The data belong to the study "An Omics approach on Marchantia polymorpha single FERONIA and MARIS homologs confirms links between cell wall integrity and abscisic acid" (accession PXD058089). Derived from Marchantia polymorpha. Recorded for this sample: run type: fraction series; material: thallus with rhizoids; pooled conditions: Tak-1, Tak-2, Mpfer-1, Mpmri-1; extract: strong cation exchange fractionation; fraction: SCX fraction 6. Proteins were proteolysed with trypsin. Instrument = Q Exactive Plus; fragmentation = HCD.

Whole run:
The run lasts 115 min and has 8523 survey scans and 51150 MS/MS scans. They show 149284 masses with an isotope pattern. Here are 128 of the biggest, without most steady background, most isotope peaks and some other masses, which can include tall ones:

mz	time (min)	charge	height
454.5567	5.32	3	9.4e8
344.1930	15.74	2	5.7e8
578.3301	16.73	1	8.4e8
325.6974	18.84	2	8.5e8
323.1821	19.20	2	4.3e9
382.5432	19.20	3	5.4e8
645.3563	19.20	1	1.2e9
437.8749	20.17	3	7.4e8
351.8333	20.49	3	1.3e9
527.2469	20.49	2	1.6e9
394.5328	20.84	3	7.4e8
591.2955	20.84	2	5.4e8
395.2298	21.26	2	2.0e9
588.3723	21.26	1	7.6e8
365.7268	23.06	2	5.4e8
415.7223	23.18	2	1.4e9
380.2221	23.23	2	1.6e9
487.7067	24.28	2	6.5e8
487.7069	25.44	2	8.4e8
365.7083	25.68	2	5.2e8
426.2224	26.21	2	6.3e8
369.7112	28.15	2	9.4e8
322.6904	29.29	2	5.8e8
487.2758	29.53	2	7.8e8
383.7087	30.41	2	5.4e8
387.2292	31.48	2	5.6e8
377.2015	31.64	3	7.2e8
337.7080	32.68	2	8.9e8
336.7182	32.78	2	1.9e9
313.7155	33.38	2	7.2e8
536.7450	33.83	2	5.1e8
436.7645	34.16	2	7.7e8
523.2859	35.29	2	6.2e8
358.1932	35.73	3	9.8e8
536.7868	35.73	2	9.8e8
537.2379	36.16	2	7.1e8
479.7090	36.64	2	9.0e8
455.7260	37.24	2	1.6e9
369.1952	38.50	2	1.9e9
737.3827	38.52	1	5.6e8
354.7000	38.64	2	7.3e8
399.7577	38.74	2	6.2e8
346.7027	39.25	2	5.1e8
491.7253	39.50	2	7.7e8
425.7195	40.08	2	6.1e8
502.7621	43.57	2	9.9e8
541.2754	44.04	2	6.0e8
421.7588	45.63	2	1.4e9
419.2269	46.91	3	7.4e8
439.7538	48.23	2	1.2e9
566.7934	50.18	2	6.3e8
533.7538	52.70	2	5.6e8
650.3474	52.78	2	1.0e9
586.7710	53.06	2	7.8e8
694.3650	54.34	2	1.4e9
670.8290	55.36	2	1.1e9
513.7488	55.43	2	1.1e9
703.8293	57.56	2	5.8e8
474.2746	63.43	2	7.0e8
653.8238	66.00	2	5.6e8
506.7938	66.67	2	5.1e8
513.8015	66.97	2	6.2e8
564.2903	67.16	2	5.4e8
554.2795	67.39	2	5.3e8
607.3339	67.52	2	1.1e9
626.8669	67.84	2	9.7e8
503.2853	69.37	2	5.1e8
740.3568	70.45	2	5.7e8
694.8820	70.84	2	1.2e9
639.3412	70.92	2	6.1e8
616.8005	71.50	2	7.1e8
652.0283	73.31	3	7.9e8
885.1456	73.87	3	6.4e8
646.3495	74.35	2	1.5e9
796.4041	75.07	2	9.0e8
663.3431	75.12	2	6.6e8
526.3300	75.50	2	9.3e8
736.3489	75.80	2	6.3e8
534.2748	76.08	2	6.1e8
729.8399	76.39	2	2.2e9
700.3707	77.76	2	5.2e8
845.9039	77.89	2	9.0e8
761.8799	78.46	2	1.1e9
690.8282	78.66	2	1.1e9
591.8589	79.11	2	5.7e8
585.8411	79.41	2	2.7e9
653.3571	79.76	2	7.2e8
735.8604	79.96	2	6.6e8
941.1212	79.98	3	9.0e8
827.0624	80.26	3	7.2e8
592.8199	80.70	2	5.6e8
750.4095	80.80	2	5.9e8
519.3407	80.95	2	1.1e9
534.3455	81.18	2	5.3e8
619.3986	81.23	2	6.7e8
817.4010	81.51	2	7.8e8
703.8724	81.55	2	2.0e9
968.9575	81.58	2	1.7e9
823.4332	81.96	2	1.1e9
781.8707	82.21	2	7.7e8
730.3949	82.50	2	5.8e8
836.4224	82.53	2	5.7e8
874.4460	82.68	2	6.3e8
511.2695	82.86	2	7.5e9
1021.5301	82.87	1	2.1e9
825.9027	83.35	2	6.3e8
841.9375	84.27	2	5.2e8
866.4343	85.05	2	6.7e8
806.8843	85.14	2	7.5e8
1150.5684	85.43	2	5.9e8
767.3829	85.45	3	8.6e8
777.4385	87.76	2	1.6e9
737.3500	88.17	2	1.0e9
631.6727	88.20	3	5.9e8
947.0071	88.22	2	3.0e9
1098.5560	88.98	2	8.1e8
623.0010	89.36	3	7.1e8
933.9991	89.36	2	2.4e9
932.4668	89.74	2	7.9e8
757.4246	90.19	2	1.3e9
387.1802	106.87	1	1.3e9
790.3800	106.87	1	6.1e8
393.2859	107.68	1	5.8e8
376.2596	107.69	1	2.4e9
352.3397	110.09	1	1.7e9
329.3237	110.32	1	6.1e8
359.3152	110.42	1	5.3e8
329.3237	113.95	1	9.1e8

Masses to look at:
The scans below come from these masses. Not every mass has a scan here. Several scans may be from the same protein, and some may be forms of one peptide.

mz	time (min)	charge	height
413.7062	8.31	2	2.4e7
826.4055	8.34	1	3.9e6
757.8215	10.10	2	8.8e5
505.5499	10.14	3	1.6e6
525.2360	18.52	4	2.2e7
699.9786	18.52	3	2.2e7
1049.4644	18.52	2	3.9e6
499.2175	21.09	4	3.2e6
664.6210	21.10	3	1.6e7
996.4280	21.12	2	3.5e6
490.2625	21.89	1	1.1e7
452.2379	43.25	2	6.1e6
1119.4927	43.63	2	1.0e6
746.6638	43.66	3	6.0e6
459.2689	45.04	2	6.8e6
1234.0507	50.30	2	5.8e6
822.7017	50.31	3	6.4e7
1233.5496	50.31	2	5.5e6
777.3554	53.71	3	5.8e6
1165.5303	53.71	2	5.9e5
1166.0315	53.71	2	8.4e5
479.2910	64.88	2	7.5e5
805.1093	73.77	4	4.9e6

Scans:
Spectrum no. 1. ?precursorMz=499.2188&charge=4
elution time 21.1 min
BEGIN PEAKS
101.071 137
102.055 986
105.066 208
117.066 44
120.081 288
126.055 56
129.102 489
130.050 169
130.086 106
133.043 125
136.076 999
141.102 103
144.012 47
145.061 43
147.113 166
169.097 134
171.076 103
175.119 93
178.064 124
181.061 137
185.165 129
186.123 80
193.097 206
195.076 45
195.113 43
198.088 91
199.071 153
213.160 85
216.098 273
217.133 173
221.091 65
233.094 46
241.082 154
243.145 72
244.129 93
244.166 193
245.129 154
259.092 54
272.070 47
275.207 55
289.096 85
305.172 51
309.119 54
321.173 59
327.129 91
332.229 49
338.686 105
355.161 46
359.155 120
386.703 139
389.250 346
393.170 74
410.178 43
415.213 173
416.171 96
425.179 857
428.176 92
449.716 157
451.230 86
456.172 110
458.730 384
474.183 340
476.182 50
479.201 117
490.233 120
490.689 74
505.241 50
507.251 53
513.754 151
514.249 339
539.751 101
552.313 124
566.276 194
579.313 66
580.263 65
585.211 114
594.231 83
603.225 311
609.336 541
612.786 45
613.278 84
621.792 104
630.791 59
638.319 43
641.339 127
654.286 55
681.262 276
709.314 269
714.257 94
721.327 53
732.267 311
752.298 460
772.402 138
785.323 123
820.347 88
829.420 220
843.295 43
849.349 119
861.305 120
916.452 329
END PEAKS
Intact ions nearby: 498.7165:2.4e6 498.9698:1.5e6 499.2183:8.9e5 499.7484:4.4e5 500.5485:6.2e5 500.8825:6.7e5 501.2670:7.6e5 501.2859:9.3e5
Matched peaks: 147.113 -> y1, 275.207 -> y2, 332.229 -> y3, 389.250 -> y4, 552.313 -> y5, 609.336 -> y6, 305.172 -> y6²⁺, 772.402 -> y7, 386.703 -> y7²⁺, 829.420 -> y8, 415.213 -> y8²⁺, 916.452 -> y9, 458.730 -> y9²⁺, 566.276 -> y11²⁺, 630.791 -> y12²⁺, 244.129 -> b2, 359.155 -> b3, 474.183 -> b4, 603.225 -> b5, 732.267 -> b6, 861.305 -> b7, 129.102 -> y1-H2O, 130.086 -> y1-NH3, 513.754 -> y10-H2O²⁺, 514.249 -> y10-NH3²⁺, 621.792 -> y12-H2O²⁺, 171.076 -> b3-H2O²⁺, 456.172 -> b4-H2O, 585.211 -> b5-H2O, 714.257 -> b6-H2O, 843.295 -> b7-H2O, 117.066 -> internal SG-CO, 145.061 -> internal SG, 186.123 -> internal GK, 193.097 -> internal GY-CO, 198.088 -> internal SQ-H2O, 216.098 -> internal SQ, 221.091 -> internal GY, 241.082 -> internal EE-H2O, 243.145 -> internal GGK, 259.092 -> internal EE, 101.071 -> immonium Q, 102.055 -> immonium E, 136.076 -> immonium Y
Candidate peptides:
- KDDDEEESQSGYGYGGKK selected as M+2 | 99%

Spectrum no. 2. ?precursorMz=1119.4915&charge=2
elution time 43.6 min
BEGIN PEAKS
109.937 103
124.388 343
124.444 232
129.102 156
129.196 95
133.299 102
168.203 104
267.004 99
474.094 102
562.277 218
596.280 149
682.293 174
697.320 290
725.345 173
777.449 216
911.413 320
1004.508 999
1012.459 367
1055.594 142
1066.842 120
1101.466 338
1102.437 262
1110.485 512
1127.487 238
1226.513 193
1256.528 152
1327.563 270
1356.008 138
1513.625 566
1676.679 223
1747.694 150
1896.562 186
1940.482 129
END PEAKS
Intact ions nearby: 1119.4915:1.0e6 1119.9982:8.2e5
Matched peaks: 596.280 -> y6, 697.320 -> y7, 1012.459 -> y10, 1127.487 -> y11, 1256.528 -> y12, 1327.563 -> y13, 1513.625 -> y15, 1676.679 -> y16, 562.277 -> b6, 725.345 -> b7, 1226.513 -> b12, 1110.485 -> p-H2O²⁺
Candidate peptides:
- KSSSTAYGEAEDSEVTSGGYGR | 90%

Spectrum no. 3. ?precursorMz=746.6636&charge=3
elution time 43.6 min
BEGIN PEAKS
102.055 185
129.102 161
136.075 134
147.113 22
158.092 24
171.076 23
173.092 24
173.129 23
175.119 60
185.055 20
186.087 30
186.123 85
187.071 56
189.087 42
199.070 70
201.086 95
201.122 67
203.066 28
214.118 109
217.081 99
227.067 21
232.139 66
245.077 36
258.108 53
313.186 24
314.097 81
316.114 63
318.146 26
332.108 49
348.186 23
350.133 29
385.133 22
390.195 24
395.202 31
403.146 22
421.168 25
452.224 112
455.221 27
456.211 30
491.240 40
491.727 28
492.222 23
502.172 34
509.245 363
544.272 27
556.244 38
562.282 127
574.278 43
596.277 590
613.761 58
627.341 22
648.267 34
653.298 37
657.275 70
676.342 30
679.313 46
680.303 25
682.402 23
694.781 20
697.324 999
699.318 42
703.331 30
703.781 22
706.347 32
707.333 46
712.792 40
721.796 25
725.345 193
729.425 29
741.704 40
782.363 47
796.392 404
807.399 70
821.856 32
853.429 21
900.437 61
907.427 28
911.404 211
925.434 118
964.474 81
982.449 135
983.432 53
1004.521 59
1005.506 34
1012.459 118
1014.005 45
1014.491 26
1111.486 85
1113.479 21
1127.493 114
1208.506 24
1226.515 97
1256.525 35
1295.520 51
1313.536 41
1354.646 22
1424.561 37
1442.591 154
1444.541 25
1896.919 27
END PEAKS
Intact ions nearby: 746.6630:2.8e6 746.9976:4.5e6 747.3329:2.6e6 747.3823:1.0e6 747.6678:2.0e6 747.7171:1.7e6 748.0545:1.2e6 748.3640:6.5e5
The same neutral mass as scan 2, at another charge and at about the same time. The peaks in common include that scan's b6, b7, b12, y6, y7, y10, y11 and y12.
Matched peaks: 175.119 -> y1, 232.139 -> y2, 395.202 -> y3, 452.224 -> y4, 509.245 -> y5, 596.277 -> y6, 697.324 -> y7, 796.392 -> y8, 925.434 -> y9, 1012.459 -> y10, 1127.493 -> y11, 1256.525 -> y12, 390.195 -> b4, 491.240 -> b5, 562.282 -> b6, 725.345 -> b7, 782.363 -> b8, 911.404 -> b9, 456.211 -> b9²⁺, 982.449 -> b10, 491.727 -> b10²⁺, 1111.486 -> b11, 556.244 -> b11²⁺, 1226.515 -> b12, 613.761 -> b12²⁺, 1313.536 -> b13, 657.275 -> b13²⁺, 1442.591 -> b14, 721.796 -> b14²⁺, 821.856 -> b16²⁺, 158.092 -> y1-NH3, 492.222 -> y5-NH3, 679.313 -> y7-H2O, 680.303 -> y7-NH3, 907.427 -> y9-H2O, 544.272 -> b6-H2O, 707.333 -> b7-H2O, 1208.506 -> b12-H2O, 1295.520 -> b13-H2O, 648.267 -> b13-H2O²⁺, 1424.561 -> b14-H2O, 712.792 -> b14-H2O²⁺, 171.076 -> internal ST-H2O, 173.092 -> internal TA, 173.129 -> internal VT-CO, 185.055 -> internal DS-H2O, 187.071 -> internal GE, 189.087 -> internal ST, 199.070 -> internal SE-H2O, 201.086 -> internal EA, 201.122 -> internal VT, 203.066 -> internal DS, 217.081 -> internal SE, 227.067 -> internal ED-H2O, 245.077 -> internal ED, 258.108 -> internal GEA, 314.097 -> internal EDS-H2O, 316.114 -> internal AED, 332.108 -> internal EDS, 350.133 -> internal YGE, 403.146 -> internal AEDS, 421.168 -> internal AYGE, 102.055 -> immonium E, 136.075 -> immonium Y
Candidate peptides:
- KSSSTAYGEAEDSEVTSGGYGR | 99%

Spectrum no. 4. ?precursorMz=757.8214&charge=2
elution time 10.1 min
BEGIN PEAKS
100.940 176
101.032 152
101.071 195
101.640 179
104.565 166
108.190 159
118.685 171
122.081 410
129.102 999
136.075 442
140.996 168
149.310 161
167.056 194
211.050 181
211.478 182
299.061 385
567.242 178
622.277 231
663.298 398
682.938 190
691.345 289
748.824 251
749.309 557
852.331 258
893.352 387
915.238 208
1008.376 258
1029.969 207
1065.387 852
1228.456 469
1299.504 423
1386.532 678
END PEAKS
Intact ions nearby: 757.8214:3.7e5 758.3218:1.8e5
Matched peaks: 663.298 -> y6, 893.352 -> y8, 1008.376 -> y9, 1065.387 -> y10, 1228.456 -> y11, 1299.504 -> y12, 1386.532 -> y13, 622.277 -> b6, 852.331 -> b8, 749.309 -> p-NH3²⁺, 101.071 -> immonium Q, 136.075 -> immonium Y
Candidate peptides:
- KSAYGDDDSEQSGR | 99%

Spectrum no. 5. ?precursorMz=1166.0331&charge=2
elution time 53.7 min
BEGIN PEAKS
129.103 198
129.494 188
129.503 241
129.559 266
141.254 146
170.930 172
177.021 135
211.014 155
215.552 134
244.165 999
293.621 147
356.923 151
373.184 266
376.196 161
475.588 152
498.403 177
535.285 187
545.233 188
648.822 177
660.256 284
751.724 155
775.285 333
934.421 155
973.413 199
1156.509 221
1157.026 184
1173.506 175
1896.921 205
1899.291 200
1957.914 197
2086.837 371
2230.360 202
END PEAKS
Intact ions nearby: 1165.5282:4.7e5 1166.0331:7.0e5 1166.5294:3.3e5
Matched peaks: 244.165 -> y2, 535.285 -> y5, 373.184 -> b3, 545.233 -> b5, 660.256 -> b6, 775.285 -> b7, 973.413 -> b9, 129.103 -> y1-H2O, 1156.509 -> p-H2O²⁺, 1157.026 -> p-NH3²⁺
Candidate peptides:
- RTDGDDDVVGTQSYGASAYGAPK selected as M+1 | 90%

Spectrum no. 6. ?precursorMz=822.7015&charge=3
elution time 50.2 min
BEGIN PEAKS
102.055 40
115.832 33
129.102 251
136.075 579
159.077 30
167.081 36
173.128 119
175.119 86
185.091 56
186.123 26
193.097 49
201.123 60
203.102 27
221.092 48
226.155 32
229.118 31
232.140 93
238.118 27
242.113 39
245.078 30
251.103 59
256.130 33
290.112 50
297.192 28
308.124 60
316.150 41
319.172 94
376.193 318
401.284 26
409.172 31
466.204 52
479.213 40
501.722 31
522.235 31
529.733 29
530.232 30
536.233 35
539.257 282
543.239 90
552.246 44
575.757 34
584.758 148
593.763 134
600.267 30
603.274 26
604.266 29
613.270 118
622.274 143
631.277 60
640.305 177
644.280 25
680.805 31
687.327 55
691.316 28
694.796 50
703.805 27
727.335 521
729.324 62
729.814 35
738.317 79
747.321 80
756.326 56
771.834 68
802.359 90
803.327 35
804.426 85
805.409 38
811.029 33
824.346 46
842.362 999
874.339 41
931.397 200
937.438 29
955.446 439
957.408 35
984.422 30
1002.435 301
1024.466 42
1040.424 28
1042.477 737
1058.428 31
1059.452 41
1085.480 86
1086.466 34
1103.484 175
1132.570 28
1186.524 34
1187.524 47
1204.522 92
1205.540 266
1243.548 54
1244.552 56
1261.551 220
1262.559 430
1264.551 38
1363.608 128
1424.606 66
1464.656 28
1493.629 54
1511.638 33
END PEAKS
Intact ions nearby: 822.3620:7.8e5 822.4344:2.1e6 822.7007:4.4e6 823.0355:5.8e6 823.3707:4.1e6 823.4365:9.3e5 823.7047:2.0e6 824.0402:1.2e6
Matched peaks: 175.119 -> y1, 232.140 -> y2, 319.172 -> y3, 376.193 -> y4, 539.257 -> y5, 640.305 -> y6, 727.335 -> y7, 842.362 -> y8, 955.446 -> y9, 1042.477 -> y10, 1205.540 -> y11, 603.274 -> y11²⁺, 1262.559 -> y12, 1363.608 -> y13, 1464.656 -> y14, 226.155 -> b2, 297.192 -> b3, 687.327 -> b7, 802.359 -> b8, 931.397 -> b9, 466.204 -> b9²⁺, 1002.435 -> b10, 501.722 -> b10²⁺, 1103.484 -> b11, 552.246 -> b11²⁺, 1204.522 -> b12, 1261.551 -> b13, 631.277 -> b13²⁺, 1424.606 -> b14, 1511.638 -> b15, 756.326 -> b15²⁺, 522.235 -> y5-NH3, 824.346 -> y8-H2O, 937.438 -> y9-H2O, 1024.466 -> y10-H2O, 984.422 -> b10-H2O, 1085.480 -> b11-H2O, 543.239 -> b11-H2O²⁺, 1186.524 -> b12-H2O, 593.763 -> b12-H2O²⁺, 1243.548 -> b13-H2O, 622.274 -> b13-H2O²⁺, 703.805 -> b14-H2O²⁺, 1493.629 -> b15-H2O, 747.321 -> b15-H2O²⁺, 159.077 -> internal AS, 173.128 -> internal SI-CO, 185.091 -> internal TT-H2O, 193.097 -> internal GY-CO, 201.123 -> internal SI, 203.102 -> internal TT, 221.092 -> internal GY, 229.118 -> internal ID, 238.118 -> internal PAS-H2O, 245.078 -> internal DE, 251.103 -> internal YS, 256.130 -> internal PAS, 290.112 -> internal GYS-H2O, 308.124 -> internal GYS, 316.150 -> internal SID, 409.172 -> internal TGYS, 479.213 -> internal YSID, 102.055 -> immonium E, 136.075 -> immonium Y, 1187.524 -> b12-H2O isotope, 1244.552 -> b13-H2O isotope
Candidate peptides:
- KPASSTDDEATTGYSIDSTYGSGR | 99%

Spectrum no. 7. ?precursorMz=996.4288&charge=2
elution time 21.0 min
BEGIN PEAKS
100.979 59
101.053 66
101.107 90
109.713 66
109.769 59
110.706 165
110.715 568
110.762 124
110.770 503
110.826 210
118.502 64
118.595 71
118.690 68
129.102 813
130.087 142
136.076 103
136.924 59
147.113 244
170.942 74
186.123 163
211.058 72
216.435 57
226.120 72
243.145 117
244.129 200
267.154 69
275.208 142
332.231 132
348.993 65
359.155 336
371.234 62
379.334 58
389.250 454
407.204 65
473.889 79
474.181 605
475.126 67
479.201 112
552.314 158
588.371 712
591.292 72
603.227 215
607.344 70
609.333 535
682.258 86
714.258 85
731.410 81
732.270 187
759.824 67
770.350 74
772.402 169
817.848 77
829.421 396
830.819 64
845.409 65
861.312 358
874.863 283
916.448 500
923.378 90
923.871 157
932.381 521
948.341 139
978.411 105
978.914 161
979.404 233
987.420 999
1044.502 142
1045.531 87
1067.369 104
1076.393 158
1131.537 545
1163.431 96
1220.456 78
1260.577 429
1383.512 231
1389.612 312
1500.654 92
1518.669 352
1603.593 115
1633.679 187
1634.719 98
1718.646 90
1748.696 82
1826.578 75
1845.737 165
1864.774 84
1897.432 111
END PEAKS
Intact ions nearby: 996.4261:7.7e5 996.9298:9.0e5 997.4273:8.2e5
Matched peaks: 147.113 -> y1, 275.208 -> y2, 332.231 -> y3, 389.250 -> y4, 552.314 -> y5, 609.333 -> y6, 772.402 -> y7, 829.421 -> y8, 916.448 -> y9, 1044.502 -> y10, 1131.537 -> y11, 1260.577 -> y12, 1389.612 -> y13, 1518.669 -> y14, 759.824 -> y14²⁺, 1633.679 -> y15, 1748.696 -> y16, 874.863 -> y16²⁺, 932.381 -> y17²⁺, 244.129 -> b2, 359.155 -> b3, 474.181 -> b4, 603.227 -> b5, 732.270 -> b6, 861.312 -> b7, 948.341 -> b8, 1076.393 -> b9, 1163.431 -> b10, 1220.456 -> b11, 1383.512 -> b12, 1603.593 -> b14, 830.819 -> b15²⁺, 1845.737 -> b17, 923.378 -> b17²⁺, 129.102 -> y1-H2O, 130.087 -> y1-NH3, 1500.654 -> y14-H2O, 923.871 -> y17-NH3²⁺, 226.120 -> b2-H2O, 714.258 -> b6-H2O, 101.107 -> a1, 987.420 -> p-H2O²⁺, 186.123 -> internal GK, 243.145 -> internal GGK, 475.126 -> internal DDDE, 136.076 -> immonium Y
Candidate peptides:
- KDDDEEESQSGYGYGGKK | 99%

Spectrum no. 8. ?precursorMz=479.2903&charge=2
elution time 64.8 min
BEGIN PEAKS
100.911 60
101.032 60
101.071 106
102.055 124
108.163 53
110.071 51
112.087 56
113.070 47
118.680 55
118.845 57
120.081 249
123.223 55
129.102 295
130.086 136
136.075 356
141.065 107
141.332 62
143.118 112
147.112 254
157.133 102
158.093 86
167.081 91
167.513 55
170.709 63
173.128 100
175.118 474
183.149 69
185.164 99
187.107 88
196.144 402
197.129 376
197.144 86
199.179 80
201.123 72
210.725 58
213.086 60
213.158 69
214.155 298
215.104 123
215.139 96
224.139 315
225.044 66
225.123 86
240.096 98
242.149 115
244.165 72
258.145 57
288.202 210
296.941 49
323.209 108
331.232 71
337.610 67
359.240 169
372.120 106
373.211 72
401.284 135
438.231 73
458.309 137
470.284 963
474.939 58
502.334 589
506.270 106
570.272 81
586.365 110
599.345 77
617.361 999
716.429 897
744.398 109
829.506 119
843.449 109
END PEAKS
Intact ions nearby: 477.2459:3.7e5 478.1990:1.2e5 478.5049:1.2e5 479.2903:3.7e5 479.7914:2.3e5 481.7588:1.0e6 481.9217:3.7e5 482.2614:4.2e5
Matched peaks: 175.118 -> y1, 288.202 -> y2, 401.284 -> y3, 502.334 -> y4, 617.361 -> y5, 716.429 -> y6, 829.506 -> y7, 242.149 -> b2, 158.093 -> y1-NH3, 599.345 -> y5-H2O, 224.139 -> b2-H2O, 225.123 -> b2-NH3, 323.209 -> b3-H2O, 438.231 -> b4-H2O, 101.071 -> a1, 214.155 -> a2, 470.284 -> p-H2O²⁺, 185.164 -> internal LV-CO, 187.107 -> internal VD-CO, 197.129 -> internal TI-H2O, 213.158 -> internal LV, 215.104 -> internal VD, 215.139 -> internal TI, 112.087 -> immonium R-NH3
Candidate peptides:
- QLVDTIIR | 99%

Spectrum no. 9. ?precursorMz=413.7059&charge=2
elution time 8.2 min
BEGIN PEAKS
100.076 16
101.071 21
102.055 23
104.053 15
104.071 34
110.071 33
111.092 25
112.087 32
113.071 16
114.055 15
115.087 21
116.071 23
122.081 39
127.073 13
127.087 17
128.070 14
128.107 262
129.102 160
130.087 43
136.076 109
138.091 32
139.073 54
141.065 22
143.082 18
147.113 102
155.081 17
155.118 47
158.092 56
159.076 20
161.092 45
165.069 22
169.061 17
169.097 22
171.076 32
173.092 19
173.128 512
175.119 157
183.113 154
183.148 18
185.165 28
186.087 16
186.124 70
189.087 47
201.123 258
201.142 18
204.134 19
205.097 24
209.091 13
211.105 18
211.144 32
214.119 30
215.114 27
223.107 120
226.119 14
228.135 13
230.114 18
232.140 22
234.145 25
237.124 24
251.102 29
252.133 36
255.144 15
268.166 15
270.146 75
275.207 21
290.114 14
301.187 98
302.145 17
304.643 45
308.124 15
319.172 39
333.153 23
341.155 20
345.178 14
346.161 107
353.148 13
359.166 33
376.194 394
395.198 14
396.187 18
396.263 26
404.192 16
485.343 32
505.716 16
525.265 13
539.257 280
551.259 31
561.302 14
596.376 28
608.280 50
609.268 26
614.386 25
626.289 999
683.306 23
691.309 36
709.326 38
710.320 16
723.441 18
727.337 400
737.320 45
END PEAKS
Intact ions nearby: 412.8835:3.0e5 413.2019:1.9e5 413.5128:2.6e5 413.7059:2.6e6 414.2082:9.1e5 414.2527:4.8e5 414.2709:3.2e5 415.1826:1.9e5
Matched peaks: 175.119 -> y1, 232.140 -> y2, 319.172 -> y3, 376.194 -> y4, 539.257 -> y5, 626.289 -> y6, 727.337 -> y7, 201.123 -> b2, 158.092 -> y1-NH3, 215.114 -> y2-NH3, 302.145 -> y3-NH3, 359.166 -> y4-NH3, 608.280 -> y6-H2O, 609.268 -> y6-NH3, 304.643 -> y6-H2O²⁺, 709.326 -> y7-H2O, 183.113 -> b2-H2O, 270.146 -> b3-H2O, 173.128 -> a2, 161.092 -> internal TS-CO, 171.076 -> internal TS-H2O, 189.087 -> internal TS, 223.107 -> internal SY-CO, 251.102 -> internal SY, 290.114 -> internal SYG-H2O, 308.124 -> internal SYG, 112.087 -> immonium R-NH3, 136.076 -> immonium Y
Candidate peptides:
- VTSYGSGR | 99%

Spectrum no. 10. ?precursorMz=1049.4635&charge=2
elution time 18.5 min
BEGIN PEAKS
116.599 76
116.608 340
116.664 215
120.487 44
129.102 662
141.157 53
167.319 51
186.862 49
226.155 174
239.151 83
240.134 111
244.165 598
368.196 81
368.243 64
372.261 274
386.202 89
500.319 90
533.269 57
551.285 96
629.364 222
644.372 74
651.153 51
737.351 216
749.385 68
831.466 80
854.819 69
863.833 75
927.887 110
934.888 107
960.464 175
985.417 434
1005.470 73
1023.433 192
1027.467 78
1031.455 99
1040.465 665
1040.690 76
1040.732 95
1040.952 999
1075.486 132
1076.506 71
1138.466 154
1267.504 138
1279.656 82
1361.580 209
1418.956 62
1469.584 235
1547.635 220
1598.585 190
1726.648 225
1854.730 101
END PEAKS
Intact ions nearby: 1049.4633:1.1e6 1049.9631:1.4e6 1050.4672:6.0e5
Matched peaks: 244.165 -> y2, 372.261 -> y3, 500.319 -> y4, 629.364 -> y5, 960.464 -> y8, 1075.486 -> y9, 1361.580 -> y12, 1547.635 -> y14, 934.888 -> y17²⁺, 985.417 -> y18²⁺, 551.285 -> b5, 737.351 -> b7, 1023.433 -> b10, 1138.466 -> b11, 1267.504 -> b12, 1469.584 -> b14, 1598.585 -> b15, 1726.648 -> b16, 863.833 -> b16²⁺, 1854.730 -> b17, 927.887 -> b17²⁺, 129.102 -> y1-H2O, 226.155 -> y2-H2O, 386.202 -> b4-H2O, 533.269 -> b5-H2O, 854.819 -> b16-H2O²⁺, 1040.465 -> p-H2O²⁺, 1040.952 -> p-NH3²⁺
Candidate peptides:
- KTSSFGEGNDDESDEQKPK | 99%

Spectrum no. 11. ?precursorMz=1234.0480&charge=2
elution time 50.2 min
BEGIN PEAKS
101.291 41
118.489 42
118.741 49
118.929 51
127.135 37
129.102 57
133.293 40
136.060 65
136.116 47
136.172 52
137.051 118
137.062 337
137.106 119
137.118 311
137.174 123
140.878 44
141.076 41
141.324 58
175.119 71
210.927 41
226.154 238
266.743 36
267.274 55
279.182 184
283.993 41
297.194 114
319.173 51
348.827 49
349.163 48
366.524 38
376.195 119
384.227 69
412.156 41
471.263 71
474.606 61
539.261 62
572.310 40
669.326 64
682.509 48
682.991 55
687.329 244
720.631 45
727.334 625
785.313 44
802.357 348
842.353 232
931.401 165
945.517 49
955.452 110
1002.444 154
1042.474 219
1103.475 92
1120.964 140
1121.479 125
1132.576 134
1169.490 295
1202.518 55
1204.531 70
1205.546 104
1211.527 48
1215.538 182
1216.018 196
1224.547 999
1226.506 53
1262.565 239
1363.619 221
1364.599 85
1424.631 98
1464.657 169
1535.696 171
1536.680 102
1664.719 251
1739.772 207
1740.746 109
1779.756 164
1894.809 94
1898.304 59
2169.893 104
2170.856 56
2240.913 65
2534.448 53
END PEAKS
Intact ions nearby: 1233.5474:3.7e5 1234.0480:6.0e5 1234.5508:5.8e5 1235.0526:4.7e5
Matched peaks: 175.119 -> y1, 319.173 -> y3, 376.195 -> y4, 539.261 -> y5, 727.334 -> y7, 842.353 -> y8, 955.452 -> y9, 1042.474 -> y10, 1205.546 -> y11, 1262.565 -> y12, 1363.619 -> y13, 1464.657 -> y14, 1535.696 -> y15, 1664.719 -> y16, 1779.756 -> y17, 1894.809 -> y18, 2169.893 -> y21, 2240.913 -> y22, 1120.964 -> y22²⁺, 1169.490 -> y23²⁺, 226.154 -> b2, 297.194 -> b3, 384.227 -> b4, 471.263 -> b5, 572.310 -> b6, 687.329 -> b7, 802.357 -> b8, 931.401 -> b9, 1002.444 -> b10, 1103.475 -> b11, 1204.531 -> b12, 1424.631 -> b14, 1739.772 -> b17, 279.182 -> b3-H2O, 669.326 -> b7-H2O, 1224.547 -> p-H2O²⁺
Candidate peptides:
- KPASSTDDEATTGYSIDSTYGSGR selected as M+1 | 99%

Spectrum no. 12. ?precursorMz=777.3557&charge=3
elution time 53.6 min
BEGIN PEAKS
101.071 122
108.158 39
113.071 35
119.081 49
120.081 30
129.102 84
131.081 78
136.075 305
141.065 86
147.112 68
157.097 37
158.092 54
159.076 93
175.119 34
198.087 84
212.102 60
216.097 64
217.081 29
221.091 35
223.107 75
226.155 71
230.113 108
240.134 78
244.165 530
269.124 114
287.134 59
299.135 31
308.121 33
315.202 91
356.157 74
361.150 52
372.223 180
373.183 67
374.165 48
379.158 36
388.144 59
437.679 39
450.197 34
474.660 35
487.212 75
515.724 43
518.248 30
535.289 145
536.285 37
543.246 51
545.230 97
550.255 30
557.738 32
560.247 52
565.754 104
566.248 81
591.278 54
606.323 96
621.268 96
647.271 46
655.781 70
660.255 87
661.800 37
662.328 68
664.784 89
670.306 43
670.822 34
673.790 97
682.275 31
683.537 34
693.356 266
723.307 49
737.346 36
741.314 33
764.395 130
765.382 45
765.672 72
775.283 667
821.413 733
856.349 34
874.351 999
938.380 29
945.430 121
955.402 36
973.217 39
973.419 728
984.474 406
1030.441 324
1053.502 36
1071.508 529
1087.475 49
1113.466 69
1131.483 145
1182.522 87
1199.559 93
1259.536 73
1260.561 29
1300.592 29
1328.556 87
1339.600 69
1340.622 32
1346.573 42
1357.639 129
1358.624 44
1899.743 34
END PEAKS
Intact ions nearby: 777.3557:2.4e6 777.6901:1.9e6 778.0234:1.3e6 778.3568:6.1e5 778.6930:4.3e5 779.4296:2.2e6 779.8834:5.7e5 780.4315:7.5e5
Matched peaks: 147.112 -> y1, 244.165 -> y2, 315.202 -> y3, 372.223 -> y4, 535.289 -> y5, 606.323 -> y6, 693.356 -> y7, 764.395 -> y8, 821.413 -> y9, 984.474 -> y10, 1071.508 -> y11, 1199.559 -> y12, 1357.639 -> y14, 1087.475 -> y22²⁺, 373.183 -> b3, 545.230 -> b5, 660.255 -> b6, 775.283 -> b7, 388.144 -> b7²⁺, 874.351 -> b8, 437.679 -> b8²⁺, 973.419 -> b9, 487.212 -> b9²⁺, 1030.441 -> b10, 515.724 -> b10²⁺, 1131.483 -> b11, 566.248 -> b11²⁺, 1259.536 -> b12, 1346.573 -> b13, 673.790 -> b13²⁺, 129.102 -> y1-H2O, 226.155 -> y2-H2O, 1053.502 -> y11-H2O, 591.278 -> y12-H2O²⁺, 356.157 -> b3-NH3, 856.349 -> b8-H2O, 955.402 -> b9-H2O, 557.738 -> b11-NH3²⁺, 621.268 -> b12-H2O²⁺, 1328.556 -> b13-H2O, 664.784 -> b13-H2O²⁺, 945.430 -> a9, 131.081 -> internal GT-CO, 141.065 -> internal GT-H2O, 157.097 -> internal VG, 159.076 -> internal GT, 198.087 -> internal QS-H2O, 212.102 -> internal TQ-H2O, 216.097 -> internal QS, 217.081 -> internal TD, 221.091 -> internal YG, 230.113 -> internal TQ, 269.124 -> internal GTQ-H2O, 287.134 -> internal GTQ, 308.121 -> internal SYG, 361.150 -> internal QSY-H2O, 374.165 -> internal GTQS, 379.158 -> internal QSY, 101.071 -> immonium Q, 136.075 -> immonium Y
Candidate peptides:
- RTDGDDDVVGTQSYGASAYGAPK | 99%

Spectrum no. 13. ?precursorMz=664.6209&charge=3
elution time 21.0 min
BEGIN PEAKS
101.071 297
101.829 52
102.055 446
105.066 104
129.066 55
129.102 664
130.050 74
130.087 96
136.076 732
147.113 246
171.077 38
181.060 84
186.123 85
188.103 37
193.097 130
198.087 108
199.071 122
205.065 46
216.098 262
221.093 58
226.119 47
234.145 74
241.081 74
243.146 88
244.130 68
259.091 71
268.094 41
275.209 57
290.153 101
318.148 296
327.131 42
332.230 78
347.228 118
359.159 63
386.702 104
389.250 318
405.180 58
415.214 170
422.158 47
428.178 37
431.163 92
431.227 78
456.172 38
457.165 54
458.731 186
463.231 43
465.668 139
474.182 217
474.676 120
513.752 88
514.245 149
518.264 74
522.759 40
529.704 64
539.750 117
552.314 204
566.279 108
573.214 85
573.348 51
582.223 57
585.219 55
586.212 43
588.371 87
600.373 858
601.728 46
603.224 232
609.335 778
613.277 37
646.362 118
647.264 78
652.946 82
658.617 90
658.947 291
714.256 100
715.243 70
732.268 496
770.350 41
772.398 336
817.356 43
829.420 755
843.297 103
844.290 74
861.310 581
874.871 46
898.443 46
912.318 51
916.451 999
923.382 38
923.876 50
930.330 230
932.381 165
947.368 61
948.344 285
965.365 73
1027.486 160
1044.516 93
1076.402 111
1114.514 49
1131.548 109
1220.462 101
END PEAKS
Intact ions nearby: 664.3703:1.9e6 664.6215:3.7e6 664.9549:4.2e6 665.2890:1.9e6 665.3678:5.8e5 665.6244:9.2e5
Same neutral mass as scan 7, in a different charge state and at about the same time. Recurring here: that scan's y6, y7, y8, y9, y10, y11, y16²⁺ and y17²⁺.
Matched peaks: 147.113 -> y1, 275.209 -> y2, 332.230 -> y3, 389.250 -> y4, 552.314 -> y5, 609.335 -> y6, 772.398 -> y7, 386.702 -> y7²⁺, 829.420 -> y8, 415.214 -> y8²⁺, 916.451 -> y9, 458.731 -> y9²⁺, 1044.516 -> y10, 522.759 -> y10²⁺, 1131.548 -> y11, 566.279 -> y11²⁺, 817.356 -> y15²⁺, 874.871 -> y16²⁺, 932.381 -> y17²⁺, 244.130 -> b2, 359.159 -> b3, 474.182 -> b4, 603.224 -> b5, 732.268 -> b6, 861.310 -> b7, 431.163 -> b7²⁺, 948.344 -> b8, 474.676 -> b8²⁺, 1076.402 -> b9, 582.223 -> b10²⁺, 1220.462 -> b11, 923.382 -> b17²⁺, 129.102 -> y1-H2O, 130.087 -> y1-NH3, 898.443 -> y9-H2O, 1027.486 -> y10-NH3, 513.752 -> y10-H2O²⁺, 514.245 -> y10-NH3²⁺, 1114.514 -> y11-NH3, 923.876 -> y17-NH3²⁺, 226.119 -> b2-H2O, 171.077 -> b3-H2O²⁺, 456.172 -> b4-H2O, 457.165 -> b4-NH3, 585.219 -> b5-H2O, 714.256 -> b6-H2O, 715.243 -> b6-NH3, 843.297 -> b7-H2O, 844.290 -> b7-NH3, 422.158 -> b7-H2O²⁺, 930.330 -> b8-H2O, 465.668 -> b8-H2O²⁺, 529.704 -> b9-H2O²⁺, 573.214 -> b10-H2O²⁺, 601.728 -> b11-H2O²⁺, 658.617 -> p-H2O³⁺, 658.947 -> p-NH3³⁺, 186.123 -> internal GK, 188.103 -> internal SQ-CO, 193.097 -> internal GY-CO, 198.087 -> internal SQ-H2O, 216.098 -> internal SQ, 221.093 -> internal GY, 241.081 -> internal EE-H2O, 243.146 -> internal GGK, 259.091 -> internal EE, 101.071 -> immonium Q, 102.055 -> immonium E, 136.076 -> immonium Y
Candidate peptides:
- KDDDEEESQSGYGYGGKK | 99%

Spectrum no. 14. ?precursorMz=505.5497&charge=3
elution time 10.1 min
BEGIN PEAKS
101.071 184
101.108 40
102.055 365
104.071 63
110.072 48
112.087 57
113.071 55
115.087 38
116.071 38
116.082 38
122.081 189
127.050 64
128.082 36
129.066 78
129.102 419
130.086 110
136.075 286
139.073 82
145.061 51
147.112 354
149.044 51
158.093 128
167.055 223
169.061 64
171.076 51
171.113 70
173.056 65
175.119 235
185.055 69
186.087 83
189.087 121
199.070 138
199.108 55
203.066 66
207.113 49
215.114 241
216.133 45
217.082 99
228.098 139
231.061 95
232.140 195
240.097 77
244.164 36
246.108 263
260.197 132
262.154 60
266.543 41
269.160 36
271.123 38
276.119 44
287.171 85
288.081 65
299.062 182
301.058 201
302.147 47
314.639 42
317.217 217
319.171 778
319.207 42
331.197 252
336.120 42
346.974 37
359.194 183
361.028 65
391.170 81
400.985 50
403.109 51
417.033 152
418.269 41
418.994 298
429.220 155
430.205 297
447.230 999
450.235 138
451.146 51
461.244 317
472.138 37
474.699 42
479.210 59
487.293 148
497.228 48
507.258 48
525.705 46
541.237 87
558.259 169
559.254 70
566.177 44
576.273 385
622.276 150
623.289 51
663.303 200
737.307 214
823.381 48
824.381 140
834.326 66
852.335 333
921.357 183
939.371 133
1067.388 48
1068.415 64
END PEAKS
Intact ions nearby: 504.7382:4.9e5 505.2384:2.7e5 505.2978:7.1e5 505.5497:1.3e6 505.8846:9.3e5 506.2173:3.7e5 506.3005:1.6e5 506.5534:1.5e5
Same neutral mass as scan 4, in a different charge state and at about the same time. Recurring here: scan 4's b6, b8 and y6.
Matched peaks: 175.119 -> y1, 232.140 -> y2, 319.171 -> y3, 447.230 -> y4, 576.273 -> y5, 663.303 -> y6, 216.133 -> b2, 287.171 -> b3, 450.235 -> b4, 507.258 -> b5, 622.276 -> b6, 737.307 -> b7, 852.335 -> b8, 939.371 -> b9, 1068.415 -> b10, 158.093 -> y1-NH3, 215.114 -> y2-NH3, 302.147 -> y3-NH3, 429.220 -> y4-H2O, 430.205 -> y4-NH3, 558.259 -> y5-H2O, 199.108 -> b2-NH3, 269.160 -> b3-H2O, 834.326 -> b8-H2O, 921.357 -> b9-H2O, 525.705 -> b10-H2O²⁺, 101.108 -> a1, 127.050 -> internal SG-H2O, 145.061 -> internal SG, 173.056 -> internal GD, 185.055 -> internal DS-H2O, 189.087 -> internal SE-CO, 199.070 -> internal SE-H2O, 203.066 -> internal DS, 217.082 -> internal SE, 231.061 -> internal DD, 288.081 -> internal GDD, 336.120 -> internal YGD, 403.109 -> internal GDDD, 451.146 -> internal YGDD, 101.071 -> immonium Q, 102.055 -> immonium E, 112.087 -> immonium R-NH3, 136.075 -> immonium Y
Candidate peptides:
- KSAYGDDDSEQSGR | 99%

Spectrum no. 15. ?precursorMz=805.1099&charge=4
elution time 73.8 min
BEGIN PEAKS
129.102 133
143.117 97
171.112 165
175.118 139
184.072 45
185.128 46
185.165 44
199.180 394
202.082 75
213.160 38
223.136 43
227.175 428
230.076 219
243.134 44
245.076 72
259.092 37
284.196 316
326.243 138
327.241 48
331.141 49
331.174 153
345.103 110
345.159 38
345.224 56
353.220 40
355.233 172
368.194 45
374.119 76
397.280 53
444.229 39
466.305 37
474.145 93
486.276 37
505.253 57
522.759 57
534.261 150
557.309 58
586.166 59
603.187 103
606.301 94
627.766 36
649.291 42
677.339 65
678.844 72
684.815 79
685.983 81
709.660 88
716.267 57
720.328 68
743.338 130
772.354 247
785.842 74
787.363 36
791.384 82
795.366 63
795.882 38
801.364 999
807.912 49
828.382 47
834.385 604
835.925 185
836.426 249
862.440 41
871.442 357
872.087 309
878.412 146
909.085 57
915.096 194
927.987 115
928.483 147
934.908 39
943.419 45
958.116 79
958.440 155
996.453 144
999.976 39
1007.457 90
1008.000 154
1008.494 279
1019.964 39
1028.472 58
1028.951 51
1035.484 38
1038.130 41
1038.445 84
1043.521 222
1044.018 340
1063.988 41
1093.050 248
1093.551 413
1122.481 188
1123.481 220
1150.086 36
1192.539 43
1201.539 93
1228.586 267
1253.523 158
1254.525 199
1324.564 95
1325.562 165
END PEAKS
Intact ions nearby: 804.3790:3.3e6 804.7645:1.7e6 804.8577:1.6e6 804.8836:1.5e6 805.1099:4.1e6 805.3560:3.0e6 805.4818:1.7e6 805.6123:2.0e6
Matched peaks: 175.118 -> y1, 223.136 -> y3²⁺, 331.174 -> y5²⁺, 684.815 -> y11²⁺, 785.842 -> y13²⁺, 943.419 -> y16²⁺, 1028.472 -> y18²⁺, 685.983 -> y18³⁺, 1063.988 -> y19²⁺, 709.660 -> y19³⁺, 743.338 -> y20³⁺, 772.354 -> y21³⁺, 1201.539 -> y22²⁺, 801.364 -> y22³⁺, 834.385 -> y23³⁺, 872.087 -> y24³⁺, 915.096 -> y25³⁺, 958.116 -> y26³⁺, 996.453 -> y27³⁺, 230.076 -> b2, 345.103 -> b3, 474.145 -> b4, 603.187 -> b5, 716.267 -> b6, 934.908 -> y16-NH3²⁺, 1019.964 -> y18-NH3²⁺, 1192.539 -> y22-H2O²⁺, 586.166 -> b5-NH3, 202.082 -> a2, 374.119 -> internal DEE
Candidate peptides:
- NDDEELVSSTAGLSLDSDRYSGEDSENRR selected as M+1 | 99%

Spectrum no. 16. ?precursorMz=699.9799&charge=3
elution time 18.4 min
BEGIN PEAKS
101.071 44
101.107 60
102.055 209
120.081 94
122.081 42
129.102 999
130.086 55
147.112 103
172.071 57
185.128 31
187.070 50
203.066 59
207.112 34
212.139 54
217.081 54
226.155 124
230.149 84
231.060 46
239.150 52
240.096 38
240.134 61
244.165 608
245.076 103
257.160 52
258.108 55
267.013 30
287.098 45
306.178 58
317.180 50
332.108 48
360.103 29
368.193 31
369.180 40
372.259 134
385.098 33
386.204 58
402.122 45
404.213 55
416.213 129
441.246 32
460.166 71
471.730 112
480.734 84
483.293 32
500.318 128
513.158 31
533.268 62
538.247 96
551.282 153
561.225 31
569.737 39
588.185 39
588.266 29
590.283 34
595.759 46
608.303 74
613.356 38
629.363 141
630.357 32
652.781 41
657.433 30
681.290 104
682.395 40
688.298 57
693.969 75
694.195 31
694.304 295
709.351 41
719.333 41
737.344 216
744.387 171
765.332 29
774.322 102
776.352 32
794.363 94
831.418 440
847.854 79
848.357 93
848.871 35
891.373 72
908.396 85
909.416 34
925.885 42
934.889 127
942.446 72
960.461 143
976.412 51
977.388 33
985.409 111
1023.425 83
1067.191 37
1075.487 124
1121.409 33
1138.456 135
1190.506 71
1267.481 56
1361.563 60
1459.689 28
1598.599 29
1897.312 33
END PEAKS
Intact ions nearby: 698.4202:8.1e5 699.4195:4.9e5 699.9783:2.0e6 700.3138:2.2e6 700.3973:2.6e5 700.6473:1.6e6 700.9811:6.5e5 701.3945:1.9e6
Same neutral mass as scan 10, at another charge and at about the same time. Shared peaks include scan 10's y3, y4, y5, y8, y9, y12, y17²⁺ and y18²⁺.
Matched peaks: 147.112 -> y1, 244.165 -> y2, 372.259 -> y3, 500.318 -> y4, 629.363 -> y5, 744.387 -> y6, 831.418 -> y7, 416.213 -> y7²⁺, 960.461 -> y8, 480.734 -> y8²⁺, 1075.487 -> y9, 538.247 -> y9²⁺, 1190.506 -> y10, 595.759 -> y10²⁺, 652.781 -> y11²⁺, 1361.563 -> y12, 681.290 -> y12²⁺, 774.322 -> y14²⁺, 847.854 -> y15²⁺, 891.373 -> y16²⁺, 934.889 -> y17²⁺, 985.409 -> y18²⁺, 230.149 -> b2, 317.180 -> b3, 404.213 -> b4, 551.282 -> b5, 608.303 -> b6, 737.344 -> b7, 369.180 -> b7²⁺, 794.363 -> b8, 1023.425 -> b10, 1138.456 -> b11, 569.737 -> b11²⁺, 1598.599 -> b15, 976.412 -> b18²⁺, 129.102 -> y1-H2O, 130.086 -> y1-NH3, 226.155 -> y2-H2O, 483.293 -> y4-NH3, 306.178 -> y5-H2O²⁺, 942.446 -> y8-H2O, 471.730 -> y8-H2O²⁺, 925.885 -> y17-H2O²⁺, 212.139 -> b2-H2O, 386.204 -> b4-H2O, 533.268 -> b5-H2O, 719.333 -> b7-H2O, 776.352 -> b8-H2O, 561.225 -> b11-NH3²⁺, 101.107 -> a1, 709.351 -> a7, 693.969 -> p-H2O³⁺, 694.304 -> p-NH3³⁺, 172.071 -> internal GN, 187.070 -> internal GE, 203.066 -> internal SD, 217.081 -> internal ES, 231.060 -> internal DD, 240.096 -> internal EQ-H2O, 245.076 -> internal DE, 257.160 -> internal QK, 258.108 -> internal EQ, 287.098 -> internal GND, 332.108 -> internal DES, 360.103 -> internal DDE, 402.122 -> internal GNDD, 460.166 -> internal SDEQ, 101.071 -> immonium Q, 102.055 -> immonium E, 120.081 -> immonium F, 848.357 -> y15²⁺ isotope
Candidate peptides:
- KTSSFGEGNDDESDEQKPK | 99%

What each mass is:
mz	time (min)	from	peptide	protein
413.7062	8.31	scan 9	VTSYGSGR	Uncharacterized protein (A0A176VPV7)
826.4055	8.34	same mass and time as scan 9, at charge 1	VTSYGSGR	Uncharacterized protein (A0A176VPV7)
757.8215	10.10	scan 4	KSAYGDDDSEQSGR	Uncharacterized protein (A0A176VPV7)
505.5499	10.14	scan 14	KSAYGDDDSEQSGR	Uncharacterized protein (A0A176VPV7)
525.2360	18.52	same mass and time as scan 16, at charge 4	KTSSFGEGNDDESDEQKPK	Uncharacterized protein (A0A176VPV7)
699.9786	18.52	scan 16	KTSSFGEGNDDESDEQKPK	Uncharacterized protein (A0A176VPV7)
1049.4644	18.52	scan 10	KTSSFGEGNDDESDEQKPK	Uncharacterized protein (A0A176VPV7)
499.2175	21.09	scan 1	KDDDEEESQSGYGYGGKK selected as M+2	Uncharacterized protein (A0A176VPV7)
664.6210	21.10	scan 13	KDDDEEESQSGYGYGGKK	Uncharacterized protein (A0A176VPV7)
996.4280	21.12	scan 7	KDDDEEESQSGYGYGGKK	Uncharacterized protein (A0A176VPV7)
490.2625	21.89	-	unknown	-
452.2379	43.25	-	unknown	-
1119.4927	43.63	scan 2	KSSSTAYGEAEDSEVTSGGYGR	Uncharacterized protein (A0A176VPV7)
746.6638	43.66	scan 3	KSSSTAYGEAEDSEVTSGGYGR	Uncharacterized protein (A0A176VPV7)
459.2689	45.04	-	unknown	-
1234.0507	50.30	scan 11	KPASSTDDEATTGYSIDSTYGSGR selected as M+1	Uncharacterized protein (A0A176VPV7)
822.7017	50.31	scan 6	KPASSTDDEATTGYSIDSTYGSGR	Uncharacterized protein (A0A176VPV7)
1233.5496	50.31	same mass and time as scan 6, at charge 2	KPASSTDDEATTGYSIDSTYGSGR	Uncharacterized protein (A0A176VPV7)
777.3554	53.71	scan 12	RTDGDDDVVGTQSYGASAYGAPK	Uncharacterized protein (A0A176VPV7)
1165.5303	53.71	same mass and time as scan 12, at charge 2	RTDGDDDVVGTQSYGASAYGAPK	Uncharacterized protein (A0A176VPV7)
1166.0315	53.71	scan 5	RTDGDDDVVGTQSYGASAYGAPK selected as M+1	Uncharacterized protein (A0A176VPV7)
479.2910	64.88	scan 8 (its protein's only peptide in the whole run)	QLVDTIIR	tRNA (guanine(46)-N(7))-methyltransferase (A0A176WFI6) (rests on one peptide)
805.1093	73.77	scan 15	NDDEELVSSTAGLSLDSDRYSGEDSENRR selected as M+1	Uncharacterized protein (A0A176VPV7)

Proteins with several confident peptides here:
- Scans 1, 2, 3, 4, 5, 6, 7, 9, 10, 11, 12, 13, 14, 15 and 16: 8 peptides of Uncharacterized protein (AXG93_1998s1250, A0A176VPV7). These scans cover residues 161-184, 186-234, 270-291, 337-355, 393-406 and 417-445 of its 563 residues.